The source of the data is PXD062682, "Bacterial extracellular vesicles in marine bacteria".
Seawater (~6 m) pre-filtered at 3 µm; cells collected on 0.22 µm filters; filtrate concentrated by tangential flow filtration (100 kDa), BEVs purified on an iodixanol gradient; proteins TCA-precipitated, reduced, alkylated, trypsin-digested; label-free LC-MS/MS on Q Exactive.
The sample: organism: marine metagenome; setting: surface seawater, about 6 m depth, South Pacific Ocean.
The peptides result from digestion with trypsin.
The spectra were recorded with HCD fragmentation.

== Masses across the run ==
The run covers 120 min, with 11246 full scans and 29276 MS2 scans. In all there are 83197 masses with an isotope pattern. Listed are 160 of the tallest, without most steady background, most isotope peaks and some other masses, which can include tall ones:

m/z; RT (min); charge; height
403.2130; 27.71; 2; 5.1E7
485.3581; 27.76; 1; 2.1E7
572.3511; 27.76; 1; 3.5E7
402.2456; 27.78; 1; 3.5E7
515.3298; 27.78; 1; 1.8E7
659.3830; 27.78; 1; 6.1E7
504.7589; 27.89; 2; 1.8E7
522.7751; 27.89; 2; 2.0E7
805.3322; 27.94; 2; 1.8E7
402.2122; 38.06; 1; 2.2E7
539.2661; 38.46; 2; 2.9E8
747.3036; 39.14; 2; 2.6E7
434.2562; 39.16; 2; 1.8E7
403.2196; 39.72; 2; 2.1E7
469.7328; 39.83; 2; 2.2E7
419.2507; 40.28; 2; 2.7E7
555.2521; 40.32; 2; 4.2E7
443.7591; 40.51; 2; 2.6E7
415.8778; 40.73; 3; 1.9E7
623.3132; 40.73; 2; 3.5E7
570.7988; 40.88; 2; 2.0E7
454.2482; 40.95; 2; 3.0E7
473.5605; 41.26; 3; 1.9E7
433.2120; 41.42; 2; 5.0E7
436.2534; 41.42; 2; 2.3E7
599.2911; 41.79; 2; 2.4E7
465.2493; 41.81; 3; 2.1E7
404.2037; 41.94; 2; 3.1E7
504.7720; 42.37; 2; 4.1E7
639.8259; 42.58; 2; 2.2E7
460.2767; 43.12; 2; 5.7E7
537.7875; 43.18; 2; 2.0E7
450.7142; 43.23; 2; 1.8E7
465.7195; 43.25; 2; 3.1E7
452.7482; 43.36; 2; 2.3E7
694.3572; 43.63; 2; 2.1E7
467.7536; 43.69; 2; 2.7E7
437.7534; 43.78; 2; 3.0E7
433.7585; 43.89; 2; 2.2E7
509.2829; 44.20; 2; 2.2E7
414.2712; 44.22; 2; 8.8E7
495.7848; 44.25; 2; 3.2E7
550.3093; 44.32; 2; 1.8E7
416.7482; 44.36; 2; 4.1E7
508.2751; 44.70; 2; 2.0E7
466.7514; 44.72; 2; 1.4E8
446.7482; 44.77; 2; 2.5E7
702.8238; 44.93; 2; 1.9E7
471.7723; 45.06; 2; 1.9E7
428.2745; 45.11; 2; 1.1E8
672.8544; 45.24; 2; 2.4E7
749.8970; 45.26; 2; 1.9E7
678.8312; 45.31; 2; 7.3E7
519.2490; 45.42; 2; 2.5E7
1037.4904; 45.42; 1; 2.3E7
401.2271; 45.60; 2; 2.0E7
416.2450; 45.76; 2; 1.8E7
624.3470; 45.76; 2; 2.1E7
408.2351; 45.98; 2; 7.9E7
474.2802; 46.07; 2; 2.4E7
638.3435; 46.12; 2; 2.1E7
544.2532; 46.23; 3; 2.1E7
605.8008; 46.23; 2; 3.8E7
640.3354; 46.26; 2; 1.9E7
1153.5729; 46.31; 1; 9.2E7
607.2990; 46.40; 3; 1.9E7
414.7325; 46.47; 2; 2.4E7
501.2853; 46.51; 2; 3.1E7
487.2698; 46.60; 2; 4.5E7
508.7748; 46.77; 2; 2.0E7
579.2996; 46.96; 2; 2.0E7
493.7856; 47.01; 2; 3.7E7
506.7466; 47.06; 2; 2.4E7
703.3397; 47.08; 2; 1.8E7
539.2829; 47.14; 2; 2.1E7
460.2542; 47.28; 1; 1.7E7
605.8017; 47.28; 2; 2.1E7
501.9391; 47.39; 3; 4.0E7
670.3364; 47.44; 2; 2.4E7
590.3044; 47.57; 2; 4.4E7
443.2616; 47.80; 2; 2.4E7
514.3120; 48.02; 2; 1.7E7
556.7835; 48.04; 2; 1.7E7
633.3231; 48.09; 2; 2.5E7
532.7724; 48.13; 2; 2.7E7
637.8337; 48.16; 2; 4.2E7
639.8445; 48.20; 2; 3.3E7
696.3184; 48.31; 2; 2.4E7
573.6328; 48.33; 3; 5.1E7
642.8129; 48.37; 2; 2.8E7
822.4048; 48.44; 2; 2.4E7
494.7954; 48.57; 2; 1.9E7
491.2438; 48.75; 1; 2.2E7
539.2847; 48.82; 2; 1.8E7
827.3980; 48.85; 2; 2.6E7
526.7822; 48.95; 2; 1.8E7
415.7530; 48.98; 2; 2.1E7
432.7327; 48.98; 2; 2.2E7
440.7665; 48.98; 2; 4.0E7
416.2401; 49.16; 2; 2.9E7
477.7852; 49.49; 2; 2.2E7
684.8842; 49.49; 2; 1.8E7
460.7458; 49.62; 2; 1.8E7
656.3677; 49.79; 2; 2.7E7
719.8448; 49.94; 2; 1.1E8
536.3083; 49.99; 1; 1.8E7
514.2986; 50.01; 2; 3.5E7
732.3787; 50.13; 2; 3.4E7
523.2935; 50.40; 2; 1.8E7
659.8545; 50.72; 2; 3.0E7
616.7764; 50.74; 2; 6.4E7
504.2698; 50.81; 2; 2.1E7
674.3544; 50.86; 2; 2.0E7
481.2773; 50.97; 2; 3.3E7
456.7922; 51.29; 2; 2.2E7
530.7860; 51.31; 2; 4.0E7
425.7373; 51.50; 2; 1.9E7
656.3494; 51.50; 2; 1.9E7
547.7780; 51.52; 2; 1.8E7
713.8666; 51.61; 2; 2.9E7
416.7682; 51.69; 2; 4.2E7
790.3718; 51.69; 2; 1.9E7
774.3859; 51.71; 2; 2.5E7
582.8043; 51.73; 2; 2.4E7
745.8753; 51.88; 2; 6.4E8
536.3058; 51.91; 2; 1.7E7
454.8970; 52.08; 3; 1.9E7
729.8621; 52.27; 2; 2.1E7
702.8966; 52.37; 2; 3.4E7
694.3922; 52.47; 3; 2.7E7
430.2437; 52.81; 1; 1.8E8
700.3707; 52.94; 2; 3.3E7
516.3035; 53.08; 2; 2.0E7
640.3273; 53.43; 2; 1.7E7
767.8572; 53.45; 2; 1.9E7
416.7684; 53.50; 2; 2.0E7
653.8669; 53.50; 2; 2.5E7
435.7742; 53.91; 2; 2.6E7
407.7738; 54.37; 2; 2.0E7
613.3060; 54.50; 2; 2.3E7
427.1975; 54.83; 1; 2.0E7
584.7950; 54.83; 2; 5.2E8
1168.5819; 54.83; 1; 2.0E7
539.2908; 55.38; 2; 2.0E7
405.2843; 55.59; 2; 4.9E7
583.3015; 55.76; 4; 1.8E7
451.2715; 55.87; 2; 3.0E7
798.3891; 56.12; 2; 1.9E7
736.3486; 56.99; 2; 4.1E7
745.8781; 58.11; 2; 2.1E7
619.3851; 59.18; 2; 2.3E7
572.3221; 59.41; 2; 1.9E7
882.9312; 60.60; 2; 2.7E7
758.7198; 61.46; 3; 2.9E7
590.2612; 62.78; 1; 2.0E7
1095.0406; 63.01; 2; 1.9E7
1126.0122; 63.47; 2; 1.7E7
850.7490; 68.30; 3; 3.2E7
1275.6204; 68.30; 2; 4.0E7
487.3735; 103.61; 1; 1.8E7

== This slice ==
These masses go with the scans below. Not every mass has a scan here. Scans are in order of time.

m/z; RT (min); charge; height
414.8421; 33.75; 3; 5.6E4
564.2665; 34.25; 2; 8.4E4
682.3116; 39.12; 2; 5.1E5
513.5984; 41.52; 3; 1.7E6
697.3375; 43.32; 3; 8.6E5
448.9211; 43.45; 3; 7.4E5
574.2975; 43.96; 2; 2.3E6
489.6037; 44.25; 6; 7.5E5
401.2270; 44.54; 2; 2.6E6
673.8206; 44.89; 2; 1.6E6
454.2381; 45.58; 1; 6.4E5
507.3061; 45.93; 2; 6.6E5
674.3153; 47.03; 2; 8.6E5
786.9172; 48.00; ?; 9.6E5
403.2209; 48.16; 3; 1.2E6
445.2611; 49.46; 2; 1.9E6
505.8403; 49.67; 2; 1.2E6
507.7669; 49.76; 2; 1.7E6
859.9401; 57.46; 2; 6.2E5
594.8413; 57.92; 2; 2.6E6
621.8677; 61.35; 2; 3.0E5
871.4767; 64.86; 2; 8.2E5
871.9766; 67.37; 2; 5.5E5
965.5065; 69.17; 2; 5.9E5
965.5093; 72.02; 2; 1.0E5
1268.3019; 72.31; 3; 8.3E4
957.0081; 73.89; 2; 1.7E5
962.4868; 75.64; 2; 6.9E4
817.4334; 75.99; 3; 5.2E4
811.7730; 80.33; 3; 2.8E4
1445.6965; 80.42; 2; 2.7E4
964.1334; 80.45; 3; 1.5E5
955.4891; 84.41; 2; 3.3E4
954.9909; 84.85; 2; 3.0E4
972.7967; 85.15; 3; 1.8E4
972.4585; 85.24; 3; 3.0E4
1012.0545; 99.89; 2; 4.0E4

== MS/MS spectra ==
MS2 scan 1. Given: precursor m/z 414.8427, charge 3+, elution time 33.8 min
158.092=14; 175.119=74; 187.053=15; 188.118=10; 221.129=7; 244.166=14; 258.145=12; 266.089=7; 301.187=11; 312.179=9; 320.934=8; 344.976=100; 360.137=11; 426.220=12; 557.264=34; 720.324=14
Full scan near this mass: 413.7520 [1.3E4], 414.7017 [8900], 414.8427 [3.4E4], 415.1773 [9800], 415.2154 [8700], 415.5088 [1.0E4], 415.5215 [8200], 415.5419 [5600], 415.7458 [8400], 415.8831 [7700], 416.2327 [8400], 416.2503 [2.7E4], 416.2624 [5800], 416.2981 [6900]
Peaks accounted for: 175.119 y1, 312.179 y2, 426.220 y3, 557.264 y4, 720.324 y5, 360.137 b3, 158.092 y1-NH3
Leading candidate: C[+57.0215]AQYYMNHR (near certain, 99%)

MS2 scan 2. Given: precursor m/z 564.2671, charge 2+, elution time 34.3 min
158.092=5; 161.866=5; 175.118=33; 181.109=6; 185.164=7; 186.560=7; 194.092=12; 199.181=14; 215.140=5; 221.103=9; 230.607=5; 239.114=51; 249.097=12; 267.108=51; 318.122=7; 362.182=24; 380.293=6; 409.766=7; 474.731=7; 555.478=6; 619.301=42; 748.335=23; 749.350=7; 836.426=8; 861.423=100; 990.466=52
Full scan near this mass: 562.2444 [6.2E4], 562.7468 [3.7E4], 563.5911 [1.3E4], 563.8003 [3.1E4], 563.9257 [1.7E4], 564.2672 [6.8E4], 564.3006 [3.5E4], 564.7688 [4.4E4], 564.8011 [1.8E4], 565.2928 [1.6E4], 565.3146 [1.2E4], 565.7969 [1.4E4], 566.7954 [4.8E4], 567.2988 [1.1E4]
Peaks accounted for: 175.118 y1, 619.301 y5, 748.335 y6, 861.423 y7, 990.466 y8, 267.108 b2, 158.092 y1-NH3, 318.122 y2-NH3, 249.097 b2-H2O, 362.182 b3-H2O, 239.114 a2
Leading candidate: HELEGNIC[+57.0215]R (near certain, 99%)

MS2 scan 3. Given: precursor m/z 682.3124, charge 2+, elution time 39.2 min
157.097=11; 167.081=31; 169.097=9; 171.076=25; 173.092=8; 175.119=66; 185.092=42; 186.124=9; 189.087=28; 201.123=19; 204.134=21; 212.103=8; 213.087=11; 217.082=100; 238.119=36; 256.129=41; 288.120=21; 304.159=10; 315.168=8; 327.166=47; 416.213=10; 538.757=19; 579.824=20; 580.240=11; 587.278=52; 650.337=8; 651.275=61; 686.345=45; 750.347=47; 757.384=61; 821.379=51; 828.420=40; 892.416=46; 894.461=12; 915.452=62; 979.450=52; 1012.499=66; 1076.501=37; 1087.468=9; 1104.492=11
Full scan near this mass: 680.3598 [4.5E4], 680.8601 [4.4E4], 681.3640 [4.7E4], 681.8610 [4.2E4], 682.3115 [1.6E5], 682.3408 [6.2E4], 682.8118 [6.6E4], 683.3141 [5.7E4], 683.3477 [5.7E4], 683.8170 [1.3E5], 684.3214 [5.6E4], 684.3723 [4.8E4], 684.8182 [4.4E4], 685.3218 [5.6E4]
Peaks accounted for: 175.119 y1, 304.159 y2, 580.240 y4, 651.275 y5, 750.347 y6, 821.379 y7, 892.416 y8, 979.450 y9, 1076.501 y10, 538.757 y10(2+), 217.082 b2, 288.120 b3, 587.278 y5-CH4SO, 686.345 y6-CH4SO, 757.384 y7-CH4SO, 828.420 y8-CH4SO, 915.452 y9-CH4SO, 1012.499 y10-CH4SO, 189.087 a2, 157.097 PS-CO internal, 167.081 PS-H2O internal, 169.097 AP internal, 185.092 PS internal, 238.119 APS-H2O internal, 256.129 APS internal, 327.166 APSA internal
Leading candidate: TDAPSAAVAEM[+15.9949]ER (near certain, 99%)

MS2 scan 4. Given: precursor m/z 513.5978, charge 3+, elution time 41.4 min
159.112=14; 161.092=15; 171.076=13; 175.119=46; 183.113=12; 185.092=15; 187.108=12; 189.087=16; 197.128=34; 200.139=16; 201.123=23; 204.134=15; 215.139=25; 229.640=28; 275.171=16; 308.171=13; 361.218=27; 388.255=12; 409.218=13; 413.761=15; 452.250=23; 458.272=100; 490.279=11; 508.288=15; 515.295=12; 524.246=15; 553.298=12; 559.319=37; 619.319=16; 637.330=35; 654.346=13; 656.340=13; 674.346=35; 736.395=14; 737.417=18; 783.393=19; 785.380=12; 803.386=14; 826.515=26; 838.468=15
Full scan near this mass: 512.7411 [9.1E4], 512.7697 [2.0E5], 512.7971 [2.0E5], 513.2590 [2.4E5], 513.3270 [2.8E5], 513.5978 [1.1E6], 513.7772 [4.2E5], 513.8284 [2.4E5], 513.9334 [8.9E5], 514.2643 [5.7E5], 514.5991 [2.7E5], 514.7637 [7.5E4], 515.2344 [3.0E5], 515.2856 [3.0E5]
Peaks accounted for: 175.119 y1, 361.218 y3, 458.272 y4, 229.640 y4(2+), 559.319 y5, 674.346 y6, 803.386 y7, 308.171 b3, 409.218 b4, 508.288 b5, 637.330 b6, 736.395 b7, 656.340 y6-H2O, 785.380 y7-H2O, 490.279 b5-H2O, 619.319 b6-H2O, 159.112 SV-CO internal, 183.113 TV-H2O internal, 185.092 PS internal, 187.108 SV internal, 201.123 TV internal
Leading candidate: IGHTVEVEDTPSVR (near certain, 99%)

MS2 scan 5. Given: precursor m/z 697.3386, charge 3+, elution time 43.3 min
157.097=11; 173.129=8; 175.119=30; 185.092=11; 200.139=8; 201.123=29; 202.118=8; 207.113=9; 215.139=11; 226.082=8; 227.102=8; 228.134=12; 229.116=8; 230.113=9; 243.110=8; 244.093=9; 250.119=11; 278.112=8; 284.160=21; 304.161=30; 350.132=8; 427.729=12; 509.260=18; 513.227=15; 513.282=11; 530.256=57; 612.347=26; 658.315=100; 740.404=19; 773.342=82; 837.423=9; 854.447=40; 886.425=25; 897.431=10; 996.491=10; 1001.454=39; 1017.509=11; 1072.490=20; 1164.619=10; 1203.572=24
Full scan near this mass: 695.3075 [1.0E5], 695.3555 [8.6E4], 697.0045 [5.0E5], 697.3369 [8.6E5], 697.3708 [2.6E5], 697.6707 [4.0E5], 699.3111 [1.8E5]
Peaks accounted for: 175.119 y1, 304.161 y2, 530.256 y4, 658.315 y6, 773.342 y7, 886.425 y8, 1001.454 y9, 1072.490 y10, 513.282 b5, 612.347 b6, 740.404 b7, 854.447 b8, 427.729 b8(2+), 1017.509 b9, 509.260 b9(2+), 1203.572 b11, 513.227 y4-NH3, 837.423 b8-NH3, 200.139 QV-CO internal, 201.123 DI-CO internal, 227.102 PE internal, 228.134 QV internal, 229.116 DI internal, 243.110 QN internal, 244.093 DGA internal, 250.119 NY-CO internal, 278.112 NY internal, 350.132 YAD internal
Leading candidate: KGQAQVQNYADIDGAPEER at M+1 (near certain, 99%)

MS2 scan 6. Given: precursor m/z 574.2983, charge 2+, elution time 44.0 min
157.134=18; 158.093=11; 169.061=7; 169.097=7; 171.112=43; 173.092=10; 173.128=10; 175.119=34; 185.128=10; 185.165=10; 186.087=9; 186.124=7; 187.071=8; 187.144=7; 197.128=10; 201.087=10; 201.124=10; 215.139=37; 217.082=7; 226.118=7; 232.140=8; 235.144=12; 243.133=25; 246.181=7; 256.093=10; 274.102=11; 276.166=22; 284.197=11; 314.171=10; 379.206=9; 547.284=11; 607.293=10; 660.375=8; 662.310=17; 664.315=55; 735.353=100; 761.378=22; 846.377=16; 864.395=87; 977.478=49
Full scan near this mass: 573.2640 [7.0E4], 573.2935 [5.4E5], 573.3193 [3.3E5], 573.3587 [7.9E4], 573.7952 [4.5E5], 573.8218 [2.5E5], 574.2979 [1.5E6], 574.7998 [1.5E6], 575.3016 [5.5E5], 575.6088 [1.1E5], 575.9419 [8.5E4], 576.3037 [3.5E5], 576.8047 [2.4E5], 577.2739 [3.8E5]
Peaks accounted for: 175.119 y1, 232.140 y2, 379.206 y3, 607.293 y5, 664.315 y6, 735.353 y7, 864.395 y8, 977.478 y9, 171.112 b2, 284.197 b3, 158.093 y1-NH3, 846.377 y8-H2O, 173.092 EA-CO internal, 201.087 EA internal, 215.139 IE-CO internal, 243.133 IE internal, 314.171 IEA internal
Leading candidate: AVIEAGNNFGR (near certain, 99%)

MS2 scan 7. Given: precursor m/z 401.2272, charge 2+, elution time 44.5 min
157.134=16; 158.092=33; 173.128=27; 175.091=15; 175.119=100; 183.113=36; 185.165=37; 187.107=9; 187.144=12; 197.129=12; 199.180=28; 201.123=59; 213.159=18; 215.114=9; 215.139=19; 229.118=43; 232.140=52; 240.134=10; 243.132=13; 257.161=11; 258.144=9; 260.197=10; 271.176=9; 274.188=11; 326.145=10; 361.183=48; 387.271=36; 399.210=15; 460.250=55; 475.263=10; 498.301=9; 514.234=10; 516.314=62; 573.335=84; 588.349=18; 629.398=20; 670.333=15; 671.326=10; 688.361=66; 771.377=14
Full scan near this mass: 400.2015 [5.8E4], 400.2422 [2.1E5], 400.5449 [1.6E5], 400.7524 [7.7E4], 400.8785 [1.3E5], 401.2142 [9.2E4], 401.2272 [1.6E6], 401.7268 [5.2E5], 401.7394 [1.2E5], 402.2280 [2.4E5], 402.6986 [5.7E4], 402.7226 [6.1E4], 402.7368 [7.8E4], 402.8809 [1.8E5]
Peaks accounted for: 175.119 y1, 232.140 y2, 361.183 y3, 460.250 y4, 573.335 y5, 688.361 y6, 229.118 b2, 158.092 y1-NH3, 215.114 y2-NH3, 201.123 a2, 185.165 LV-CO internal, 213.159 LV internal
Leading candidate: LDLVEGR (near certain, 98%)

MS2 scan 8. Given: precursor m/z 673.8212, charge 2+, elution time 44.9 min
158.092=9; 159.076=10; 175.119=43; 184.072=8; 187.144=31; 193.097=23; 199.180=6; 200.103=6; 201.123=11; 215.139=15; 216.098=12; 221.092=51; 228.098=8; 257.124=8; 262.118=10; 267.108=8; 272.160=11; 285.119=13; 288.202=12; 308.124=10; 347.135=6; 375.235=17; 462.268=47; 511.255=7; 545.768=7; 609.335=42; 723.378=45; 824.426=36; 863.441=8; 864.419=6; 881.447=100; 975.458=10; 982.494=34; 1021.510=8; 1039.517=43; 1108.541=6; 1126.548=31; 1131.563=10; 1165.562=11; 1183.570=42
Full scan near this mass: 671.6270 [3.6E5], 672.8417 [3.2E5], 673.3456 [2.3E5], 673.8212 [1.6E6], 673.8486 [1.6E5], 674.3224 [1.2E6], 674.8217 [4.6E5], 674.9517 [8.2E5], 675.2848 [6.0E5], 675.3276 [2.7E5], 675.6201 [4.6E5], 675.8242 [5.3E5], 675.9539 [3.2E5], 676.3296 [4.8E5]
Peaks accounted for: 175.119 y1, 288.202 y2, 375.235 y3, 462.268 y4, 609.335 y5, 723.378 y6, 824.426 y7, 881.447 y8, 982.494 y9, 1039.517 y10, 1126.548 y11, 1183.570 y12, 221.092 b2, 308.124 b3, 158.092 y1-NH3, 863.441 y8-H2O, 864.419 y8-NH3, 1021.510 y10-H2O, 511.255 y10-H2O(2+), 1108.541 y11-H2O, 1165.562 y12-H2O, 347.135 b4-H2O, 193.097 a2, 159.076 GT internal, 201.123 SL internal, 216.098 TN internal, 262.118 NF internal
Leading candidate: YGSGTGTNFSSLR (near certain, 99%)

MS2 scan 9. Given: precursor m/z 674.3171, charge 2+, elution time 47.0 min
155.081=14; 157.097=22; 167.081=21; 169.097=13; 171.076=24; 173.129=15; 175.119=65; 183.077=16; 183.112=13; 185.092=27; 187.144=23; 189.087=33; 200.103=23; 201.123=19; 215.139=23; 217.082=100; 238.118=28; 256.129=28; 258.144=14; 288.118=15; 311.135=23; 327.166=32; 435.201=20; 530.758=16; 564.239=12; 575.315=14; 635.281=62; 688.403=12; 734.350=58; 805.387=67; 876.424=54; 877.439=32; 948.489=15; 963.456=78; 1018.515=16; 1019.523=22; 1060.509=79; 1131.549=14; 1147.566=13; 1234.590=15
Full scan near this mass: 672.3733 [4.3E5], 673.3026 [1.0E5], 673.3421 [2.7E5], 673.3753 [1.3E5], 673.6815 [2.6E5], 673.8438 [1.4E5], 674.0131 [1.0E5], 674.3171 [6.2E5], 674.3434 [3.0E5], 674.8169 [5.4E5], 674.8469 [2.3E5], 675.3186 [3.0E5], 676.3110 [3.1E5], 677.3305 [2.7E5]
Against scan 3, the neutral mass is about 15.99 Da lighter. The peaks in common include scan 3's b2, b3 and y1. Shifted by that mass: scan 3's y4 to 564.239, y5 to 635.281, y6 to 734.350, y7 to 805.387, y8 to 876.424.
Peaks accounted for: 175.119 y1, 435.201 y3, 564.239 y4, 635.281 y5, 734.350 y6, 805.387 y7, 876.424 y8, 963.456 y9, 1060.509 y10, 530.758 y10(2+), 1131.549 y11, 217.082 b2, 288.118 b3, 189.087 a2, 157.097 PS-CO internal, 167.081 PS-H2O internal, 169.097 AP internal, 185.092 PS internal, 238.118 APS-H2O internal, 256.129 APS internal, 327.166 APSA internal
Leading candidate: TDAPSAAVAEMER (near certain, 99%)

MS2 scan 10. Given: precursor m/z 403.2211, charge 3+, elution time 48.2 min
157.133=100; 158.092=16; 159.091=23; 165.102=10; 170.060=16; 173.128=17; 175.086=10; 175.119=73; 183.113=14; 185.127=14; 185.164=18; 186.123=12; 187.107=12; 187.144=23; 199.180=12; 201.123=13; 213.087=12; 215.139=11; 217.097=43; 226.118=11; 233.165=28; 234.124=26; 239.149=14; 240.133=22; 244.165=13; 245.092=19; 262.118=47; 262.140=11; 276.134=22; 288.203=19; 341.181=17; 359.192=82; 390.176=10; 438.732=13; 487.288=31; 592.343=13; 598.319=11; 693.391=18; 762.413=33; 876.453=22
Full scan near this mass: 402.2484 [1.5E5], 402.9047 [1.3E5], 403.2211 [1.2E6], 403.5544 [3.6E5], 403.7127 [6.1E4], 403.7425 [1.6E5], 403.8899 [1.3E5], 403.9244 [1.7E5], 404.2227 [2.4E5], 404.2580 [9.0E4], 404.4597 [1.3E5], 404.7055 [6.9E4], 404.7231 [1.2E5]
Peaks accounted for: 262.140 y2, 359.192 y3, 487.288 y4, 762.413 y6, 876.453 y7, 438.732 y7(2+), 185.127 b2, 341.181 y3-H2O, 598.319 y5-NH3, 157.133 a2, 390.176 NFQ internal
Leading candidate: ALFNFQKPDK (near certain, 99%)

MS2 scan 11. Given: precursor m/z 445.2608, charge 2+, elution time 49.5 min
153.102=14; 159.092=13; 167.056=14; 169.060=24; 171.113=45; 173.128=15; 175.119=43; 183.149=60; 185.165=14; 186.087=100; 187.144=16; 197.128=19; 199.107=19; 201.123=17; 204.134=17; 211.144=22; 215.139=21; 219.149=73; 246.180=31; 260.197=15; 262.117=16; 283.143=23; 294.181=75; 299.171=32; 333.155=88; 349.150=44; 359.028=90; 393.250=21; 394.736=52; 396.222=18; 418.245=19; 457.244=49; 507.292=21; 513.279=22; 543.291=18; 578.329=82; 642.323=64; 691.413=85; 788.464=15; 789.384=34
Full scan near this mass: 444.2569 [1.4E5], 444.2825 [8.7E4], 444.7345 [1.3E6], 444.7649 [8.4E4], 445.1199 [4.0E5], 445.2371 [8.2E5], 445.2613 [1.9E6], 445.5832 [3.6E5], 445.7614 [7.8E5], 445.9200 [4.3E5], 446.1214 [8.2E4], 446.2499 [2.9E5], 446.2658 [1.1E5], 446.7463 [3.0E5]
Peaks accounted for: 246.180 y2, 393.250 y3, 507.292 y4, 578.329 y5, 691.413 y6, 788.464 y7, 394.736 y7(2+), 199.107 b2, 294.181 b3-H2O, 171.113 a2, 299.171 LAN internal, 333.155 ANF internal, 396.222 PLAN internal, 543.291 PLANF internal
Leading candidate: TPLANFVK (near certain, 99%)

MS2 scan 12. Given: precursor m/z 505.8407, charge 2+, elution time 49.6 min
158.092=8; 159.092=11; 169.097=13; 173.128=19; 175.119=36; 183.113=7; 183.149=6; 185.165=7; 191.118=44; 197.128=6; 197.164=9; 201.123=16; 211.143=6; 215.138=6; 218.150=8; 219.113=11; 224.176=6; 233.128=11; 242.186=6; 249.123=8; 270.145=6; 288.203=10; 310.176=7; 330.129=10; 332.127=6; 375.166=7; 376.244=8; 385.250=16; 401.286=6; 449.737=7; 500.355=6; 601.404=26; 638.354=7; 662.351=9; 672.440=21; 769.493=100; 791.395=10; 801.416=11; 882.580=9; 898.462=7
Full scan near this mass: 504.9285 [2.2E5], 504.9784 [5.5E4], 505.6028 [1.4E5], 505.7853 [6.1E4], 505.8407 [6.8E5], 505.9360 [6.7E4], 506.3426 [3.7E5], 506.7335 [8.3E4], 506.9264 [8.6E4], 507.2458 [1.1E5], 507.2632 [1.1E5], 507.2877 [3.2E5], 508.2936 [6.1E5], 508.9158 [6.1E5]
Peaks accounted for: 175.119 y1, 288.203 y2, 401.286 y3, 601.404 y5, 672.440 y6, 769.493 y7, 385.250 y7(2+), 882.580 y8, 242.186 b2, 158.092 y1-NH3, 376.244 y7-H2O(2+), 224.176 b2-H2O, 197.128 b4-NH3(2+), 169.097 PA internal, 173.128 SI-CO internal, 183.113 SI-H2O internal, 183.149 LP-CO internal, 201.123 SI internal, 211.143 LP internal
Leading candidate: KLPASILLR (near certain, 99%)

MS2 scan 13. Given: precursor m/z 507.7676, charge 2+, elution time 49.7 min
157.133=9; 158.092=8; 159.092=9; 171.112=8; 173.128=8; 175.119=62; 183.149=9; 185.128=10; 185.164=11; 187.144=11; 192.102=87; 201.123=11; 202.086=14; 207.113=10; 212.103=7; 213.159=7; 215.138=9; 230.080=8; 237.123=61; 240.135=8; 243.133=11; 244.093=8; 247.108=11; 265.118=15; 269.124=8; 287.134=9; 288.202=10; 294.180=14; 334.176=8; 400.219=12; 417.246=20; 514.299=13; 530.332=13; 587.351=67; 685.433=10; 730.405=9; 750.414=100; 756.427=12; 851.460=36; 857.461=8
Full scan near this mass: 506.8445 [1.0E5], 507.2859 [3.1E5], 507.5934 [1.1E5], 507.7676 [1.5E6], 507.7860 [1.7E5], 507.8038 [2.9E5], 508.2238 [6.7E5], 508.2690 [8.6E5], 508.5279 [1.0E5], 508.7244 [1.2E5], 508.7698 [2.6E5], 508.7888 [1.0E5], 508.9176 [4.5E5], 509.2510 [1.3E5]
Peaks accounted for: 175.119 y1, 417.246 y3, 530.332 y4, 587.351 y5, 294.180 y5(2+), 750.414 y6, 851.460 y7, 265.118 b2, 158.092 y1-NH3, 287.134 y2-NH3, 400.219 y3-NH3, 247.108 b2-H2O, 237.123 a2, 171.112 GI internal, 215.138 LE-CO internal, 243.133 LE internal, 334.176 YGI internal
Leading candidate: YTYGILER (near certain, 99%)

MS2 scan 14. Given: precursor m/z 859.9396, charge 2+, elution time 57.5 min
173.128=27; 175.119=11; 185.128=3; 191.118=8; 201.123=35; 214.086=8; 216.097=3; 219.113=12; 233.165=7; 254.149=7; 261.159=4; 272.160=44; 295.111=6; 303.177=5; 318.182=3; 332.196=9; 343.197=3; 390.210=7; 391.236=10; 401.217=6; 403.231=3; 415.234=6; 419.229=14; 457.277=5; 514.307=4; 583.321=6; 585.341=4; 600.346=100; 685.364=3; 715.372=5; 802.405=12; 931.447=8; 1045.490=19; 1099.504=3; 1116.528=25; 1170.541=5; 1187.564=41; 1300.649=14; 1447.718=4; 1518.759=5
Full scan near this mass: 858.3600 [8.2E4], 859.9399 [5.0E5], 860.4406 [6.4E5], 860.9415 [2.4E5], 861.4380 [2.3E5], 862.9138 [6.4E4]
Peaks accounted for: 175.119 y1, 303.177 y2, 390.210 y3, 600.346 y5, 715.372 y6, 802.405 y7, 931.447 y8, 1045.490 y9, 1116.528 y10, 1187.564 y11, 1300.649 y12, 1447.718 y13, 1518.759 y14, 201.123 b2, 272.160 b3, 419.229 b4, 583.321 y5-NH3, 1099.504 y10-NH3, 1170.541 y11-NH3, 254.149 b3-H2O, 401.217 b4-H2O, 514.307 b5-H2O, 585.341 b6-H2O, 173.128 a2, 391.236 a4, 185.128 IA internal, 191.118 AF-CO internal, 216.097 SQ internal, 219.113 AF internal, 233.165 FI-CO internal, 261.159 FI internal, 318.182 VAF internal, 332.196 AFI internal, 403.231 AFIA internal
Leading candidate: TVAFIAANESDPLSQR (near certain, 99%)

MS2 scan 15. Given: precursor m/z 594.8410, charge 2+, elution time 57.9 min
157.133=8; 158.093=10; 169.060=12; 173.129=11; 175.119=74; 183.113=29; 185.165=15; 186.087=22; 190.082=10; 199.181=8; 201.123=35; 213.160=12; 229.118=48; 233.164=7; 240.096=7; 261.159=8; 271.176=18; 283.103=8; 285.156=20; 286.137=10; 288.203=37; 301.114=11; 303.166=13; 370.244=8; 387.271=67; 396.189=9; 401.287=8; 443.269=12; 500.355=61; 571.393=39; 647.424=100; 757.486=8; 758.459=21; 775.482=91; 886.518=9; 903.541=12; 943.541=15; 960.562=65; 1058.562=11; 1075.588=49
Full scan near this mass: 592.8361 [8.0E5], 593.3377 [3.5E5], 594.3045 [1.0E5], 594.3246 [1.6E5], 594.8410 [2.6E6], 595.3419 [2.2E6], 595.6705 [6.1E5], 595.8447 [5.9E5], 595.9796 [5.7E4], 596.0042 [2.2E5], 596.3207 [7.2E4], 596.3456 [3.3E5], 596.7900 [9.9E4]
Peaks accounted for: 175.119 y1, 288.203 y2, 387.271 y3, 500.355 y4, 647.424 y5, 775.482 y6, 903.541 y7, 960.562 y8, 1075.588 y9, 229.118 b2, 286.137 b3, 158.093 y1-NH3, 271.176 y2-NH3, 370.244 y3-NH3, 758.459 y6-NH3, 886.518 y7-NH3, 943.541 y8-NH3, 1058.562 y9-NH3, 396.189 b4-H2O, 201.123 a2, 185.165 IV-CO internal, 186.087 GQ internal, 213.160 IV internal, 233.164 FI-CO internal, 261.159 FI internal, 301.114 DGQ internal
Leading candidate: LDGQQFIVIR (near certain, 99%)

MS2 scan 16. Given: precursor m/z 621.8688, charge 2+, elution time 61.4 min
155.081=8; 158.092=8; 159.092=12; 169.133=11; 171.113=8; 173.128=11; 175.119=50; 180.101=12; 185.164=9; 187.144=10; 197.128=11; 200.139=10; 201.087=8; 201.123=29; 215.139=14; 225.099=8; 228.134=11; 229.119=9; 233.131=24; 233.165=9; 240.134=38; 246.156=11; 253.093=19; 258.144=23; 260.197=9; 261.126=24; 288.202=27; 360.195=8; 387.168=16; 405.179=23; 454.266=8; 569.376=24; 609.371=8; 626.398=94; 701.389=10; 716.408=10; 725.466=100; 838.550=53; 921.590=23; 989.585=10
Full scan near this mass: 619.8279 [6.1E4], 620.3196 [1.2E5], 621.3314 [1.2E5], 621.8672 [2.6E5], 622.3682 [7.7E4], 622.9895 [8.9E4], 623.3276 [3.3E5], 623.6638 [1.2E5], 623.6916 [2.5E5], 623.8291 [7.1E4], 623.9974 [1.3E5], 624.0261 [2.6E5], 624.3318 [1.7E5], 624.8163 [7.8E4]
Peaks accounted for: 175.119 y1, 246.156 y2, 569.376 y5, 626.398 y6, 725.466 y7, 838.550 y8, 258.144 b3, 405.179 b4, 158.092 y1-NH3, 609.371 y6-NH3, 921.590 y9-CH4SO, 240.134 b3-H2O, 387.168 b4-H2O, 454.266 b5-CH4SO, 155.081 GP internal, 173.128 SI-CO internal, 201.123 SI internal, 233.131 IM[+15.9949]-CO internal, 261.126 IM[+15.9949] internal, 360.195 M[+15.9949]IV internal
Leading candidate: GSIM[+15.9949]IVGPLLAR (near certain, 99%)

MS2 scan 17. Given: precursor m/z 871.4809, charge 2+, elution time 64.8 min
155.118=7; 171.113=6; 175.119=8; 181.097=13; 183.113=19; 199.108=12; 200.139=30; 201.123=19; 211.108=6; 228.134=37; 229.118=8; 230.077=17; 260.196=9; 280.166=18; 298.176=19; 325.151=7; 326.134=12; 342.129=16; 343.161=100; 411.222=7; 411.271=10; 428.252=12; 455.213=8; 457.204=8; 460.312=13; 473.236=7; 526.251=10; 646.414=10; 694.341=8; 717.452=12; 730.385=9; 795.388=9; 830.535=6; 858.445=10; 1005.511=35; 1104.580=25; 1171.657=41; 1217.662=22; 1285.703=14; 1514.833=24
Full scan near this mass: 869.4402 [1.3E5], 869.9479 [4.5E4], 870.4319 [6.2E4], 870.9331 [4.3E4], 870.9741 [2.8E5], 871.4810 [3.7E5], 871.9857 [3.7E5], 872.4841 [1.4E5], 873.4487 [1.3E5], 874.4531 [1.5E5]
Peaks accounted for: 175.119 y1, 730.385 y7, 858.445 y8, 1005.511 y9, 1104.580 y10, 1217.662 y11, 1514.833 y14, 228.134 b2, 211.108 b2-NH3, 200.139 a2, 280.166 PTV-H2O internal, 298.176 PTV internal
Leading candidate: NIPTVLVFQNGEVVGR (very likely, 90%)

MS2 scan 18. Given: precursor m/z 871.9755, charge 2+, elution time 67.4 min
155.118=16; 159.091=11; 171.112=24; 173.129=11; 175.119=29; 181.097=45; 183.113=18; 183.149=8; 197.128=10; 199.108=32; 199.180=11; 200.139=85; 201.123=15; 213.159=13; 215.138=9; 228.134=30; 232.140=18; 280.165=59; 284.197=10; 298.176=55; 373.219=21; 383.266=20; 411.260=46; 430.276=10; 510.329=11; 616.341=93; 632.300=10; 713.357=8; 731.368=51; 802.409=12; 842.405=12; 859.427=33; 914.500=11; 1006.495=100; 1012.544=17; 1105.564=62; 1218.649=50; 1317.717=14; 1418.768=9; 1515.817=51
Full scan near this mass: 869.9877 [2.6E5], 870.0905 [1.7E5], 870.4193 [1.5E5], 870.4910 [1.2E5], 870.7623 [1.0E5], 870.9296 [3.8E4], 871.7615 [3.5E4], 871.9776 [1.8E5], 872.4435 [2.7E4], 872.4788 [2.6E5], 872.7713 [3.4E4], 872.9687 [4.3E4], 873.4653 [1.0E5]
Compared with scan 17, this peptide measures about 0.99 Da heavier. The peaks in common include scan 17's b2 and y1. Moved by the same mass: that scan's y7 to 731.368, y8 to 859.427, y9 to 1006.495, y10 to 1105.564, y11 to 1218.649.
Peaks accounted for: 175.119 y1, 232.140 y2, 430.276 y4, 616.341 y6, 731.368 y7, 859.427 y8, 1006.495 y9, 1105.564 y10, 1218.649 y11, 1317.717 y12, 1418.768 y13, 1515.817 y14, 228.134 b2, 713.357 y7-H2O, 842.405 y8-NH3, 200.139 a2, 171.112 PT-CO internal, 173.129 TV-CO internal, 181.097 PT-H2O internal, 183.113 TV-H2O internal, 199.108 PT internal, 201.123 TV internal, 213.159 VL internal, 280.165 PTV-H2O internal, 298.176 PTV internal, 411.260 IPTV internal, 510.329 PTVLV internal
Leading candidate: NIPTVLVFQN[+0.9840]GEVVGR (near certain, 99%)

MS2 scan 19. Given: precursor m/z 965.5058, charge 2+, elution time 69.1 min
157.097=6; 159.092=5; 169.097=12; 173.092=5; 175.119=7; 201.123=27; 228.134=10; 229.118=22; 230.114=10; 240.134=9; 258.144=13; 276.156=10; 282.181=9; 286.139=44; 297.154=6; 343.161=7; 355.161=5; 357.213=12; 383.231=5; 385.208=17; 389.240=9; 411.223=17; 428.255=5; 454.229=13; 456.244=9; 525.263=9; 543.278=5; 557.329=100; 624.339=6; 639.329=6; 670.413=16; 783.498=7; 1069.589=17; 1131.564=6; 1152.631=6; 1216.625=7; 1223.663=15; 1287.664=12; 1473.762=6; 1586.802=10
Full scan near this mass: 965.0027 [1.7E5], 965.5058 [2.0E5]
Peaks accounted for: 276.156 y2, 389.240 y3, 557.329 y5, 670.413 y6, 783.498 y7, 1069.589 y11, 1216.625 y12, 1287.664 y13, 1473.762 y15, 229.118 b2, 286.139 b3, 385.208 b4, 456.244 b5, 543.278 b6, 1152.631 y12-CH4SO, 1223.663 y13-CH4SO, 525.263 b6-H2O, 624.339 b7-H2O, 201.123 a2, 258.144 a3, 357.213 a4, 157.097 GV internal, 169.097 PA internal, 228.134 GVA internal, 282.181 LPA internal, 343.161 GGDI internal, 411.223 PALE internal
Leading candidate: DIGVASVAM[+15.9949]GGGDILPALEK at M+1 (near certain, 99%)

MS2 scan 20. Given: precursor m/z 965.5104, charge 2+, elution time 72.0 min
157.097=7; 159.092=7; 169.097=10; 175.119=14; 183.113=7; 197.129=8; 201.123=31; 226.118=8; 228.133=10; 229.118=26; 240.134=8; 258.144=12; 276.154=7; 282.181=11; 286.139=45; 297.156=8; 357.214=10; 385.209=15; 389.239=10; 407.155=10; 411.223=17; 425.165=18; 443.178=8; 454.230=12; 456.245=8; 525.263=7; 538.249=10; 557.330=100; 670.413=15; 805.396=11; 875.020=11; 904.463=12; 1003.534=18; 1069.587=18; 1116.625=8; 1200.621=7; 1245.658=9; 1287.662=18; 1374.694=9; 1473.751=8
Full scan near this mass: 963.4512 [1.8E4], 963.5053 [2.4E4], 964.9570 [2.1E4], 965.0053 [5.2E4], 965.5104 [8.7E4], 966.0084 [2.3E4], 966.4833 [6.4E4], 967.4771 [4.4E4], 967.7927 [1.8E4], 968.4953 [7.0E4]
Peaks accounted for: 276.154 y2, 389.239 y3, 557.330 y5, 670.413 y6, 1069.587 y11, 1287.662 y13, 1473.751 y15, 229.118 b2, 286.139 b3, 385.209 b4, 456.245 b5, 525.263 b6-H2O, 201.123 a2, 258.144 a3, 357.214 a4, 157.097 GV internal, 169.097 PA internal, 228.133 GVA internal, 282.181 LPA internal, 411.223 PALE internal
Leading candidate: DIGVASVAM[+15.9949]GGGDILPALEK at M+1 (near certain, 99%)

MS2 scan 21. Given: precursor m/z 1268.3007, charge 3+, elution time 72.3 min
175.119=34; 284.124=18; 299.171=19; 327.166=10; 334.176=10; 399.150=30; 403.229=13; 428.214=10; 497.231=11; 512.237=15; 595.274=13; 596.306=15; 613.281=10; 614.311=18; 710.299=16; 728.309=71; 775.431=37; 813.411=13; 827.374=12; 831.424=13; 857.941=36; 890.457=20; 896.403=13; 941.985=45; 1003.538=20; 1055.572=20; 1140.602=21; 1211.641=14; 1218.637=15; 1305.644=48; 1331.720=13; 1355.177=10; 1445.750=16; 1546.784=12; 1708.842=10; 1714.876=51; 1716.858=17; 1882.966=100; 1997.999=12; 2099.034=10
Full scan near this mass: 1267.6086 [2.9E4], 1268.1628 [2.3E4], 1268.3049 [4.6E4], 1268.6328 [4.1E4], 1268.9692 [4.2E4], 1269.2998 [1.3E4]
Peaks accounted for: 175.119 y1, 403.229 y3, 775.431 y7, 890.457 y8, 1003.538 y9, 1140.602 y10, 1211.641 y11, 1445.750 y13, 1546.784 y14, 1714.876 y16, 857.941 y16(2+), 1882.966 y18, 941.985 y18(2+), 1997.999 y19, 2099.034 y20, 1305.644 y25(2+), 1355.177 y26(2+), 831.424 b9, 327.166 b4-H2O, 428.214 b5-H2O, 614.311 b7-H2O, 813.411 b9-H2O, 284.124 PAD internal, 299.171 VQA internal, 334.176 AVY internal, 399.150 PADD internal, 512.237 PADDL internal, 613.281 PADDLT internal
Leading candidate: SGSITSVQAVYVPADDLTDPAPATSFAHLDATTVLDR at M+1 (very likely, 90%)

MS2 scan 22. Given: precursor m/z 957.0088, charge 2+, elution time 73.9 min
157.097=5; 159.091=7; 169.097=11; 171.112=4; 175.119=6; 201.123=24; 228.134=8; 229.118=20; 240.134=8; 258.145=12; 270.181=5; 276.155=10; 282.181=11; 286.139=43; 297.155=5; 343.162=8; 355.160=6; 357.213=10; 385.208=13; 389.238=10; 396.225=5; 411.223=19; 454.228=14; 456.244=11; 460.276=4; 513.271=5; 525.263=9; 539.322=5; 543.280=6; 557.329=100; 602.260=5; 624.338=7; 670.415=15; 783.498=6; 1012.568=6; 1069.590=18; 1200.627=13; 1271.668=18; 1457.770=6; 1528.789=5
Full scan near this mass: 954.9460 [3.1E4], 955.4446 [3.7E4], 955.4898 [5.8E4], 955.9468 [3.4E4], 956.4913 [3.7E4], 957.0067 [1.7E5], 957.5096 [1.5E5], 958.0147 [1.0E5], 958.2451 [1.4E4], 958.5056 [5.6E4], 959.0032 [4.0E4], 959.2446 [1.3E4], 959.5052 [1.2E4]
Peaks accounted for: 276.155 y2, 389.238 y3, 460.276 y4, 557.329 y5, 670.415 y6, 783.498 y7, 1012.568 y10, 1069.590 y11, 1200.627 y12, 1271.668 y13, 1457.770 y15, 1528.789 y16, 229.118 b2, 286.139 b3, 385.208 b4, 456.244 b5, 543.280 b6, 539.322 y5-H2O, 525.263 b6-H2O, 624.338 b7-H2O, 201.123 a2, 258.145 a3, 357.213 a4, 157.097 GV internal, 169.097 PA internal, 171.112 IG internal, 228.134 GVA internal, 270.181 IGV internal, 282.181 LPA internal, 343.162 GGDI internal, 411.223 PALE internal
Leading candidate: DIGVASVAMGGGDILPALEK (near certain, 99%)

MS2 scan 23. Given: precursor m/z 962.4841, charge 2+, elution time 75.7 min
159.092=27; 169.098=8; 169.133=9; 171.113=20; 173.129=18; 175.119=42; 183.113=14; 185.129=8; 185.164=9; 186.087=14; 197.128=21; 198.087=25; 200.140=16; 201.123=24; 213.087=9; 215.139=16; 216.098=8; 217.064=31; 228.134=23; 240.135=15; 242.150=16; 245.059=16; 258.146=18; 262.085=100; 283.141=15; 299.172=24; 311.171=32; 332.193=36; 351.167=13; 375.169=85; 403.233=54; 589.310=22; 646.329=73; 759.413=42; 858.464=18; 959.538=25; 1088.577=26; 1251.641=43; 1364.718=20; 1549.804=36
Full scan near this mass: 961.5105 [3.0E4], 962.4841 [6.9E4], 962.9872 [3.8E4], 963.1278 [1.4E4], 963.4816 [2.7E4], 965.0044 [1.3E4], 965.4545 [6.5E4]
Peaks accounted for: 332.193 y3, 403.233 y4, 589.310 y5, 646.329 y6, 759.413 y7, 959.538 y9, 1088.577 y10, 1251.641 y11, 1364.718 y12, 1549.804 y14, 262.085 b2, 375.169 b3, 258.146 y2-NH3, 198.087 b2-CH4SO, 245.059 b2-NH3, 311.171 b3-CH4SO, 171.113 IG internal, 173.129 TV-CO internal, 183.113 TV-H2O internal, 186.087 GQ internal, 200.140 NI-CO internal, 201.123 TV internal, 228.134 NI internal, 242.150 QI internal, 299.172 IGQ internal, 159.092 imm(W)
Leading candidate: M[+15.9949]NIGQIYETVLGWAGQK (near certain, 99%)

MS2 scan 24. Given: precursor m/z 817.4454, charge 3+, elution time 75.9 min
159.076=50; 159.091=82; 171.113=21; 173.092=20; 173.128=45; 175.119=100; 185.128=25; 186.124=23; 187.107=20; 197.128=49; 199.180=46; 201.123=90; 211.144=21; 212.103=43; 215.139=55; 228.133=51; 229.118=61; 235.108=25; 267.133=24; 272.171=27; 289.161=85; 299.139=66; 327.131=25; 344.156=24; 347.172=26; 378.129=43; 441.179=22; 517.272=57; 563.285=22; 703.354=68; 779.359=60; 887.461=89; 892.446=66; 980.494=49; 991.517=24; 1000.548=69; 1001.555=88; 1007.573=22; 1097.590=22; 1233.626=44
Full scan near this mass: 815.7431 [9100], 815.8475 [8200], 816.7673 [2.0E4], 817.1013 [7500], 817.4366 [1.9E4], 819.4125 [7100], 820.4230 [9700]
Peaks accounted for: 563.285 y5, 779.359 y7, 892.446 y8, 991.517 y9, 1233.626 y12, 347.172 b3, 703.354 b6, 887.461 b8, 1000.548 b9, 344.156 TGGQ internal, 1001.555 b9 M+1
Leading candidate: KAM[+15.9949]LQDLAILTGGQVISEDLGMK at M+3 (very likely, 90%)

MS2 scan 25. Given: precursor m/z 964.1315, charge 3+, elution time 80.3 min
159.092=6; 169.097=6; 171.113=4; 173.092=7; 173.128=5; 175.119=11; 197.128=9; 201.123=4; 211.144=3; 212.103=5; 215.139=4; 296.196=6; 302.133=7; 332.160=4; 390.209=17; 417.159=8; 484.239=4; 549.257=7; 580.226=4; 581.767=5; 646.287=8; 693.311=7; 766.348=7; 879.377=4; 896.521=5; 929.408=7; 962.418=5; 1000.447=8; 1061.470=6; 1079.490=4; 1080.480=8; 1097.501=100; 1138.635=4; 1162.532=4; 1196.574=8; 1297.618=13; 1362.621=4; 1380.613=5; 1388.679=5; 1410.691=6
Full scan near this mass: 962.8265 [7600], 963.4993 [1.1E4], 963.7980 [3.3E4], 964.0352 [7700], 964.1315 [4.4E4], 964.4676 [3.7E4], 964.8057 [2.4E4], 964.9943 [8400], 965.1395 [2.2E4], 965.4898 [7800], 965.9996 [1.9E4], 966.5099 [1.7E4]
Peaks accounted for: 175.119 y1, 390.209 y3, 766.348 y6, 929.408 y7, 1000.447 y8, 1097.501 y9, 549.257 y9(2+), 1196.574 y10, 1297.618 y11, 1410.691 y12, 173.092 b2, 302.133 b3, 417.159 b4, 580.226 b5, 693.311 b6, 879.377 b8, 1079.490 b10, 1380.613 b13, 1080.480 y9-NH3, 962.418 b9-H2O, 1061.470 b10-H2O, 1162.532 b11-H2O, 1362.621 b13-H2O, 169.097 PA internal, 171.113 LG internal, 173.128 TV-CO internal, 197.128 VP internal, 201.123 TV internal, 215.139 IT internal, 332.160 PAY internal
Leading candidate: TAEDYLGETVTEAVITVPAYFNDSQR at M+1 (near certain, 99%)

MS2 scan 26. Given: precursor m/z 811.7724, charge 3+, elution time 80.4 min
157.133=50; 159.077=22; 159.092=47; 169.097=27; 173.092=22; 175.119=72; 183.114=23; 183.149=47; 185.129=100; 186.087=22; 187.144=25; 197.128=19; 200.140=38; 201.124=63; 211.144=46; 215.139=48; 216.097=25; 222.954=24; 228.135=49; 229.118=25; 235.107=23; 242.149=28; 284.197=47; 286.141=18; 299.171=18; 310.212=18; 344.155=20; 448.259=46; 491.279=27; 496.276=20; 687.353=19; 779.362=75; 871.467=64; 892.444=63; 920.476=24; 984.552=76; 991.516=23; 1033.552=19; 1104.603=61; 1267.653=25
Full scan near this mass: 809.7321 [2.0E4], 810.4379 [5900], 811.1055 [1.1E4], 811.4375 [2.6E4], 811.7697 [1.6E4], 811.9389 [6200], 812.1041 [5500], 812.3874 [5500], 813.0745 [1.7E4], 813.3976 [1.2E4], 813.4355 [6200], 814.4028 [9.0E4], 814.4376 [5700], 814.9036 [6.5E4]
Peaks accounted for: 448.259 y4, 779.362 y7, 892.444 y8, 991.516 y9, 200.140 b2, 687.353 b6, 871.467 b8, 984.552 b9, 183.114 b2-NH3, 216.097 TGG internal, 286.141 DLG internal, 344.155 TGGQ internal
Leading candidate: KAMLQDLAILTGGQVISEDLGMK at M+2 (very likely, 90%)

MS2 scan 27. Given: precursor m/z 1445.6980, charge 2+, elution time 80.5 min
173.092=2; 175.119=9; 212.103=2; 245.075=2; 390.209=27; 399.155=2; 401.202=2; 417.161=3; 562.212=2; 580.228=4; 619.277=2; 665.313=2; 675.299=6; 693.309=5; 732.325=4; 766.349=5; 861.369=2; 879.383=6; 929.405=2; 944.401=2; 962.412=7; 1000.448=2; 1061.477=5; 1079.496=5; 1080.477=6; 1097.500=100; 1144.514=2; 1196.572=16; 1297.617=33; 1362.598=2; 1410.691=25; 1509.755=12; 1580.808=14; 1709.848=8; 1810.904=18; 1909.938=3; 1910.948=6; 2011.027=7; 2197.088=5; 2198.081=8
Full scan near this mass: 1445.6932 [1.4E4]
Peaks accounted for: 175.119 y1, 390.209 y3, 619.277 y5, 766.349 y6, 929.405 y7, 1000.448 y8, 1097.500 y9, 1196.572 y10, 1297.617 y11, 1410.691 y12, 1509.755 y13, 1580.808 y14, 1709.848 y15, 1810.904 y16, 1909.938 y17, 2011.027 y18, 2197.088 y20, 173.092 b2, 417.161 b4, 580.228 b5, 693.309 b6, 879.383 b8, 1079.496 b10, 1080.477 y9-NH3, 399.155 b4-H2O, 562.212 b5-H2O, 675.299 b6-H2O, 732.325 b7-H2O, 861.369 b8-H2O, 962.412 b9-H2O, 1061.477 b10-H2O, 1362.598 b13-H2O, 665.313 a6, 245.075 ED internal, 401.202 LGET internal, 1910.948 y17 M+1, 2198.081 y20 M+1
Leading candidate: TAEDYLGETVTEAVITVPAYFNDSQR at M+1 (near certain, 99%)

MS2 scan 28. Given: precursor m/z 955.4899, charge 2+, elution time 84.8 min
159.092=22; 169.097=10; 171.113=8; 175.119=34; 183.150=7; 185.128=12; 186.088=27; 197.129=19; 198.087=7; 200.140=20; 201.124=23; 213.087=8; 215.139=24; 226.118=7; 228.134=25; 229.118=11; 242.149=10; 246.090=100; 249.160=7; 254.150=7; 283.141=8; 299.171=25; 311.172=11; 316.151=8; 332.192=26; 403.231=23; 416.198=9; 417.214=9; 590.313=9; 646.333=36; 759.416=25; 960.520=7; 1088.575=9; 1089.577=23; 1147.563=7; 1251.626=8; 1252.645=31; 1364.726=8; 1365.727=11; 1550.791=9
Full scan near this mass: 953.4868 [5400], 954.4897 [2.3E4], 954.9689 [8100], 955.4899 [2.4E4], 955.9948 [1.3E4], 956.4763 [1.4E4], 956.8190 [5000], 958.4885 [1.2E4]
Peaks accounted for: 332.192 y3, 403.231 y4, 646.333 y6, 759.416 y7, 1088.575 y10, 1251.626 y11, 1364.726 y12, 246.090 b2, 416.198 b4, 299.171 IGQ internal, 159.092 imm(W), 1089.577 y10 M+1, 1365.727 y12 M+1
Leading candidate: MNIGQIYETVLGWAGQK at M+2 (very likely, 95%); MNIGQ[+0.9840]IYETVLGWAGQK at M+1 (long shot, 5%)
Deamidation and a 13C precursor both add about 1 Da.

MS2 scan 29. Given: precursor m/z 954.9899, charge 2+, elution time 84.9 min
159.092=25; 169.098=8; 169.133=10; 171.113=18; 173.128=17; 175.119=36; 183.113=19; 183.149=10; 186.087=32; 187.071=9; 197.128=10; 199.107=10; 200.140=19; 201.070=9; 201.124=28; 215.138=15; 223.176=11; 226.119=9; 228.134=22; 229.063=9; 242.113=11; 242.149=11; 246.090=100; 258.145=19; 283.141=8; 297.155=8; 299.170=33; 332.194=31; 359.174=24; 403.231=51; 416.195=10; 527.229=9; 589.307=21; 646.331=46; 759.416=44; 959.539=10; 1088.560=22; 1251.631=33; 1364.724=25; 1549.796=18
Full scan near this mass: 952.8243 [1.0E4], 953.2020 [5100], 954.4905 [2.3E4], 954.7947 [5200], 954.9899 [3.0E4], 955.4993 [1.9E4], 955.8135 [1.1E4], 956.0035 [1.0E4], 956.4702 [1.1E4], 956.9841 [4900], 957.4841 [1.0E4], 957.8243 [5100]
Peaks accounted for: 332.194 y3, 403.231 y4, 589.307 y5, 646.331 y6, 759.416 y7, 959.539 y9, 1088.560 y10, 1251.631 y11, 1364.724 y12, 1549.796 y14, 246.090 b2, 359.174 b3, 416.195 b4, 258.145 y2-NH3, 229.063 b2-NH3, 527.229 b5-NH3, 171.113 IG internal, 173.128 TV-CO internal, 183.113 TV-H2O internal, 186.087 GQ internal, 200.140 NI-CO internal, 201.124 TV internal, 228.134 NI internal, 242.149 QI internal, 299.170 IGQ internal, 159.092 imm(W)
Leading candidate: MNIGQIYETVLGWAGQK at M+1 (near certain, 99%)

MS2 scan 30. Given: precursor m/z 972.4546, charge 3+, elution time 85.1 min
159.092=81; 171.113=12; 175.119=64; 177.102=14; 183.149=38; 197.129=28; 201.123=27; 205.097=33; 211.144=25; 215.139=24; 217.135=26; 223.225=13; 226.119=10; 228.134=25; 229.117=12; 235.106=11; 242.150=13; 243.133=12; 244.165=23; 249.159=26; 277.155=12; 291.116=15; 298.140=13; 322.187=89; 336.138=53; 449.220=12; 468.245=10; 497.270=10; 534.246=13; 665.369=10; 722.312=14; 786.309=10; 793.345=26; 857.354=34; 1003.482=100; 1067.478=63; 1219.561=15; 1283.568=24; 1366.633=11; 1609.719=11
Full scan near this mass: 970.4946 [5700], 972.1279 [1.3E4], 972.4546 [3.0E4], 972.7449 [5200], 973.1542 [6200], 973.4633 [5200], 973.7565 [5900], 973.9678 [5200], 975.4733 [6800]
Peaks accounted for: 175.119 y1, 322.187 y2, 786.309 y6, 857.354 y7, 1067.478 y9, 534.246 y9(2+), 1283.568 y11, 205.097 b2, 336.138 b3, 449.220 b4, 722.312 y6-CH4SO, 793.345 y7-CH4SO, 1003.482 y9-CH4SO, 1219.561 y11-CH4SO, 1366.633 y12-CH4SO, 1609.719 y14-CH4SO, 177.102 a2, 171.113 LG internal, 183.149 PI-CO internal, 197.129 PV internal, 211.144 PI internal, 215.139 LQ[+0.9840]-CO internal, 235.106 FS internal, 242.150 ALG internal, 243.133 LQ[+0.9840] internal, 298.140 PEA internal, 468.245 PEALG internal, 159.092 imm(W)
Leading candidate: GFMLQ[+0.9840]PVGPEALGWFSEPIASM[+15.9949]DDFR at M+1 (toss-up, 55%); GFMLQPVGPEALGWFSEPIASM[+15.9949]DDFR at M+2 (long shot, 35%)
Deamidation and a 13C precursor both add about 1 Da.

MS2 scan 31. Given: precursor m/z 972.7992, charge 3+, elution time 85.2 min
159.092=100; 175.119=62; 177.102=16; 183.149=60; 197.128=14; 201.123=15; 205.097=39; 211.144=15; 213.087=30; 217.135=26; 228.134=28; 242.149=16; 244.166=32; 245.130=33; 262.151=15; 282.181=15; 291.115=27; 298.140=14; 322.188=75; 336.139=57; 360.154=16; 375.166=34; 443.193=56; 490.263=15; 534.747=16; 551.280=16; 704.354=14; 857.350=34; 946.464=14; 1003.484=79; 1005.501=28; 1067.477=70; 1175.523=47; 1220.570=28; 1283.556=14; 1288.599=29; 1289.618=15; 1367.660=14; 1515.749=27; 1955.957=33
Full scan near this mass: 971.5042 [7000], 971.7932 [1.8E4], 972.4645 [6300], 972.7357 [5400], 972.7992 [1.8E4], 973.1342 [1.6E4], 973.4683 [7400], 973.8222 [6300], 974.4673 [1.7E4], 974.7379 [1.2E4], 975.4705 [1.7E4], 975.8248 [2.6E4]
Peaks accounted for: 175.119 y1, 322.188 y2, 857.350 y7, 1067.477 y9, 1283.556 y11, 1289.618 y23(2+), 205.097 b2, 336.139 b3, 1003.484 y9-CH4SO, 177.102 a2, 242.149 ALG internal, 282.181 PIA internal, 298.140 PEA internal, 551.280 PVGPEA internal, 159.092 imm(W)
Leading candidate: GFMLQPVGPEALGWFSEPIASM[+15.9949]DDFR at M+3 (very likely, 90%)

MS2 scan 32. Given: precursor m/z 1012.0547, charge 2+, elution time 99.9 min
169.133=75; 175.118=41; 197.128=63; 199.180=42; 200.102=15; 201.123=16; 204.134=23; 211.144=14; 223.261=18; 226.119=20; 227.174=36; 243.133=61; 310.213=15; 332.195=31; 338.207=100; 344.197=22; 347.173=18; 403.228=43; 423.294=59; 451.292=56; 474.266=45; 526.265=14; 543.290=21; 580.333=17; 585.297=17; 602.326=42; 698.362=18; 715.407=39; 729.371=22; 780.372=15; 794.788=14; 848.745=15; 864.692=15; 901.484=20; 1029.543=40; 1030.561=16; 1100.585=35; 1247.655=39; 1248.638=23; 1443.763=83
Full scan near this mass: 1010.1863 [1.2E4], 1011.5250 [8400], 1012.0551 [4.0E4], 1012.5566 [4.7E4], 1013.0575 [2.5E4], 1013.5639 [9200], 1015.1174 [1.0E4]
Peaks accounted for: 204.134 y2, 332.195 y3, 403.228 y4, 474.266 y5, 602.326 y6, 715.407 y7, 901.484 y8, 1029.543 y9, 1100.585 y10, 1247.655 y11, 1443.763 y13, 338.207 b3, 451.292 b4, 580.333 b5, 585.297 y6-NH3, 197.128 a2, 310.213 a3, 423.294 a4, 199.180 IL-CO internal, 200.102 AQ internal, 227.174 IL internal, 243.133 IE internal, 344.197 PVF internal, 347.173 FAQ internal, 543.290 PVFAQ internal, 729.371 PVFAQW internal
Leading candidate: [-17.0265]-QILIEPVFAQWIQAAQGK (near certain, 99%)

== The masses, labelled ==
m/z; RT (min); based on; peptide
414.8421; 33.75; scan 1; C[+57.0215]AQYYMNHR
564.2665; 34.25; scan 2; HELEGNIC[+57.0215]R
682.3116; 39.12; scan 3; TDAPSAAVAEM[+15.9949]ER
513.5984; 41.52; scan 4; IGHTVEVEDTPSVR
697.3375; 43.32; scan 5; KGQAQVQNYADIDGAPEER at M+1
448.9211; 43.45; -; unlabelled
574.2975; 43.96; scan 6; AVIEAGNNFGR
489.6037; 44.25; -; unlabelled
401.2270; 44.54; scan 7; LDLVEGR
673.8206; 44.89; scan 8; YGSGTGTNFSSLR
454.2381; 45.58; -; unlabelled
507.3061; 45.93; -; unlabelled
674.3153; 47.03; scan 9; TDAPSAAVAEMER
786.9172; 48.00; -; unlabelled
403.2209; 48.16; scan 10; ALFNFQKPDK
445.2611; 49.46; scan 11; TPLANFVK
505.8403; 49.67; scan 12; KLPASILLR
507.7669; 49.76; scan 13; YTYGILER
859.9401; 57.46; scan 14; TVAFIAANESDPLSQR
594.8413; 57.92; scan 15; LDGQQFIVIR
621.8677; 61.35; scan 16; GSIM[+15.9949]IVGPLLAR
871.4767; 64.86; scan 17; NIPTVLVFQNGEVVGR
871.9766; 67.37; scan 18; NIPTVLVFQN[+0.9840]GEVVGR
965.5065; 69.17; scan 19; DIGVASVAM[+15.9949]GGGDILPALEK at M+1
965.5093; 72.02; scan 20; DIGVASVAM[+15.9949]GGGDILPALEK at M+1
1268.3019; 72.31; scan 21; SGSITSVQAVYVPADDLTDPAPATSFAHLDATTVLDR at M+1
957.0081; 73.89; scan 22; DIGVASVAMGGGDILPALEK
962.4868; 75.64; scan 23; M[+15.9949]NIGQIYETVLGWAGQK
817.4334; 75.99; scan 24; KAM[+15.9949]LQDLAILTGGQVISEDLGMK at M+3
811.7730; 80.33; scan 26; KAMLQDLAILTGGQVISEDLGMK at M+2
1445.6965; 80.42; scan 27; TAEDYLGETVTEAVITVPAYFNDSQR at M+1
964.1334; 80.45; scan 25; TAEDYLGETVTEAVITVPAYFNDSQR at M+1
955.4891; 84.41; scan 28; MNIGQIYETVLGWAGQK at M+2
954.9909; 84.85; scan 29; MNIGQIYETVLGWAGQK at M+1
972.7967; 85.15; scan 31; GFMLQPVGPEALGWFSEPIASM[+15.9949]DDFR at M+3
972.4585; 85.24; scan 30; GFMLQ[+0.9840]PVGPEALGWFSEPIASM[+15.9949]DDFR at M+1 (uncertain)
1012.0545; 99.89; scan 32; [-17.0265]-QILIEPVFAQWIQAAQGK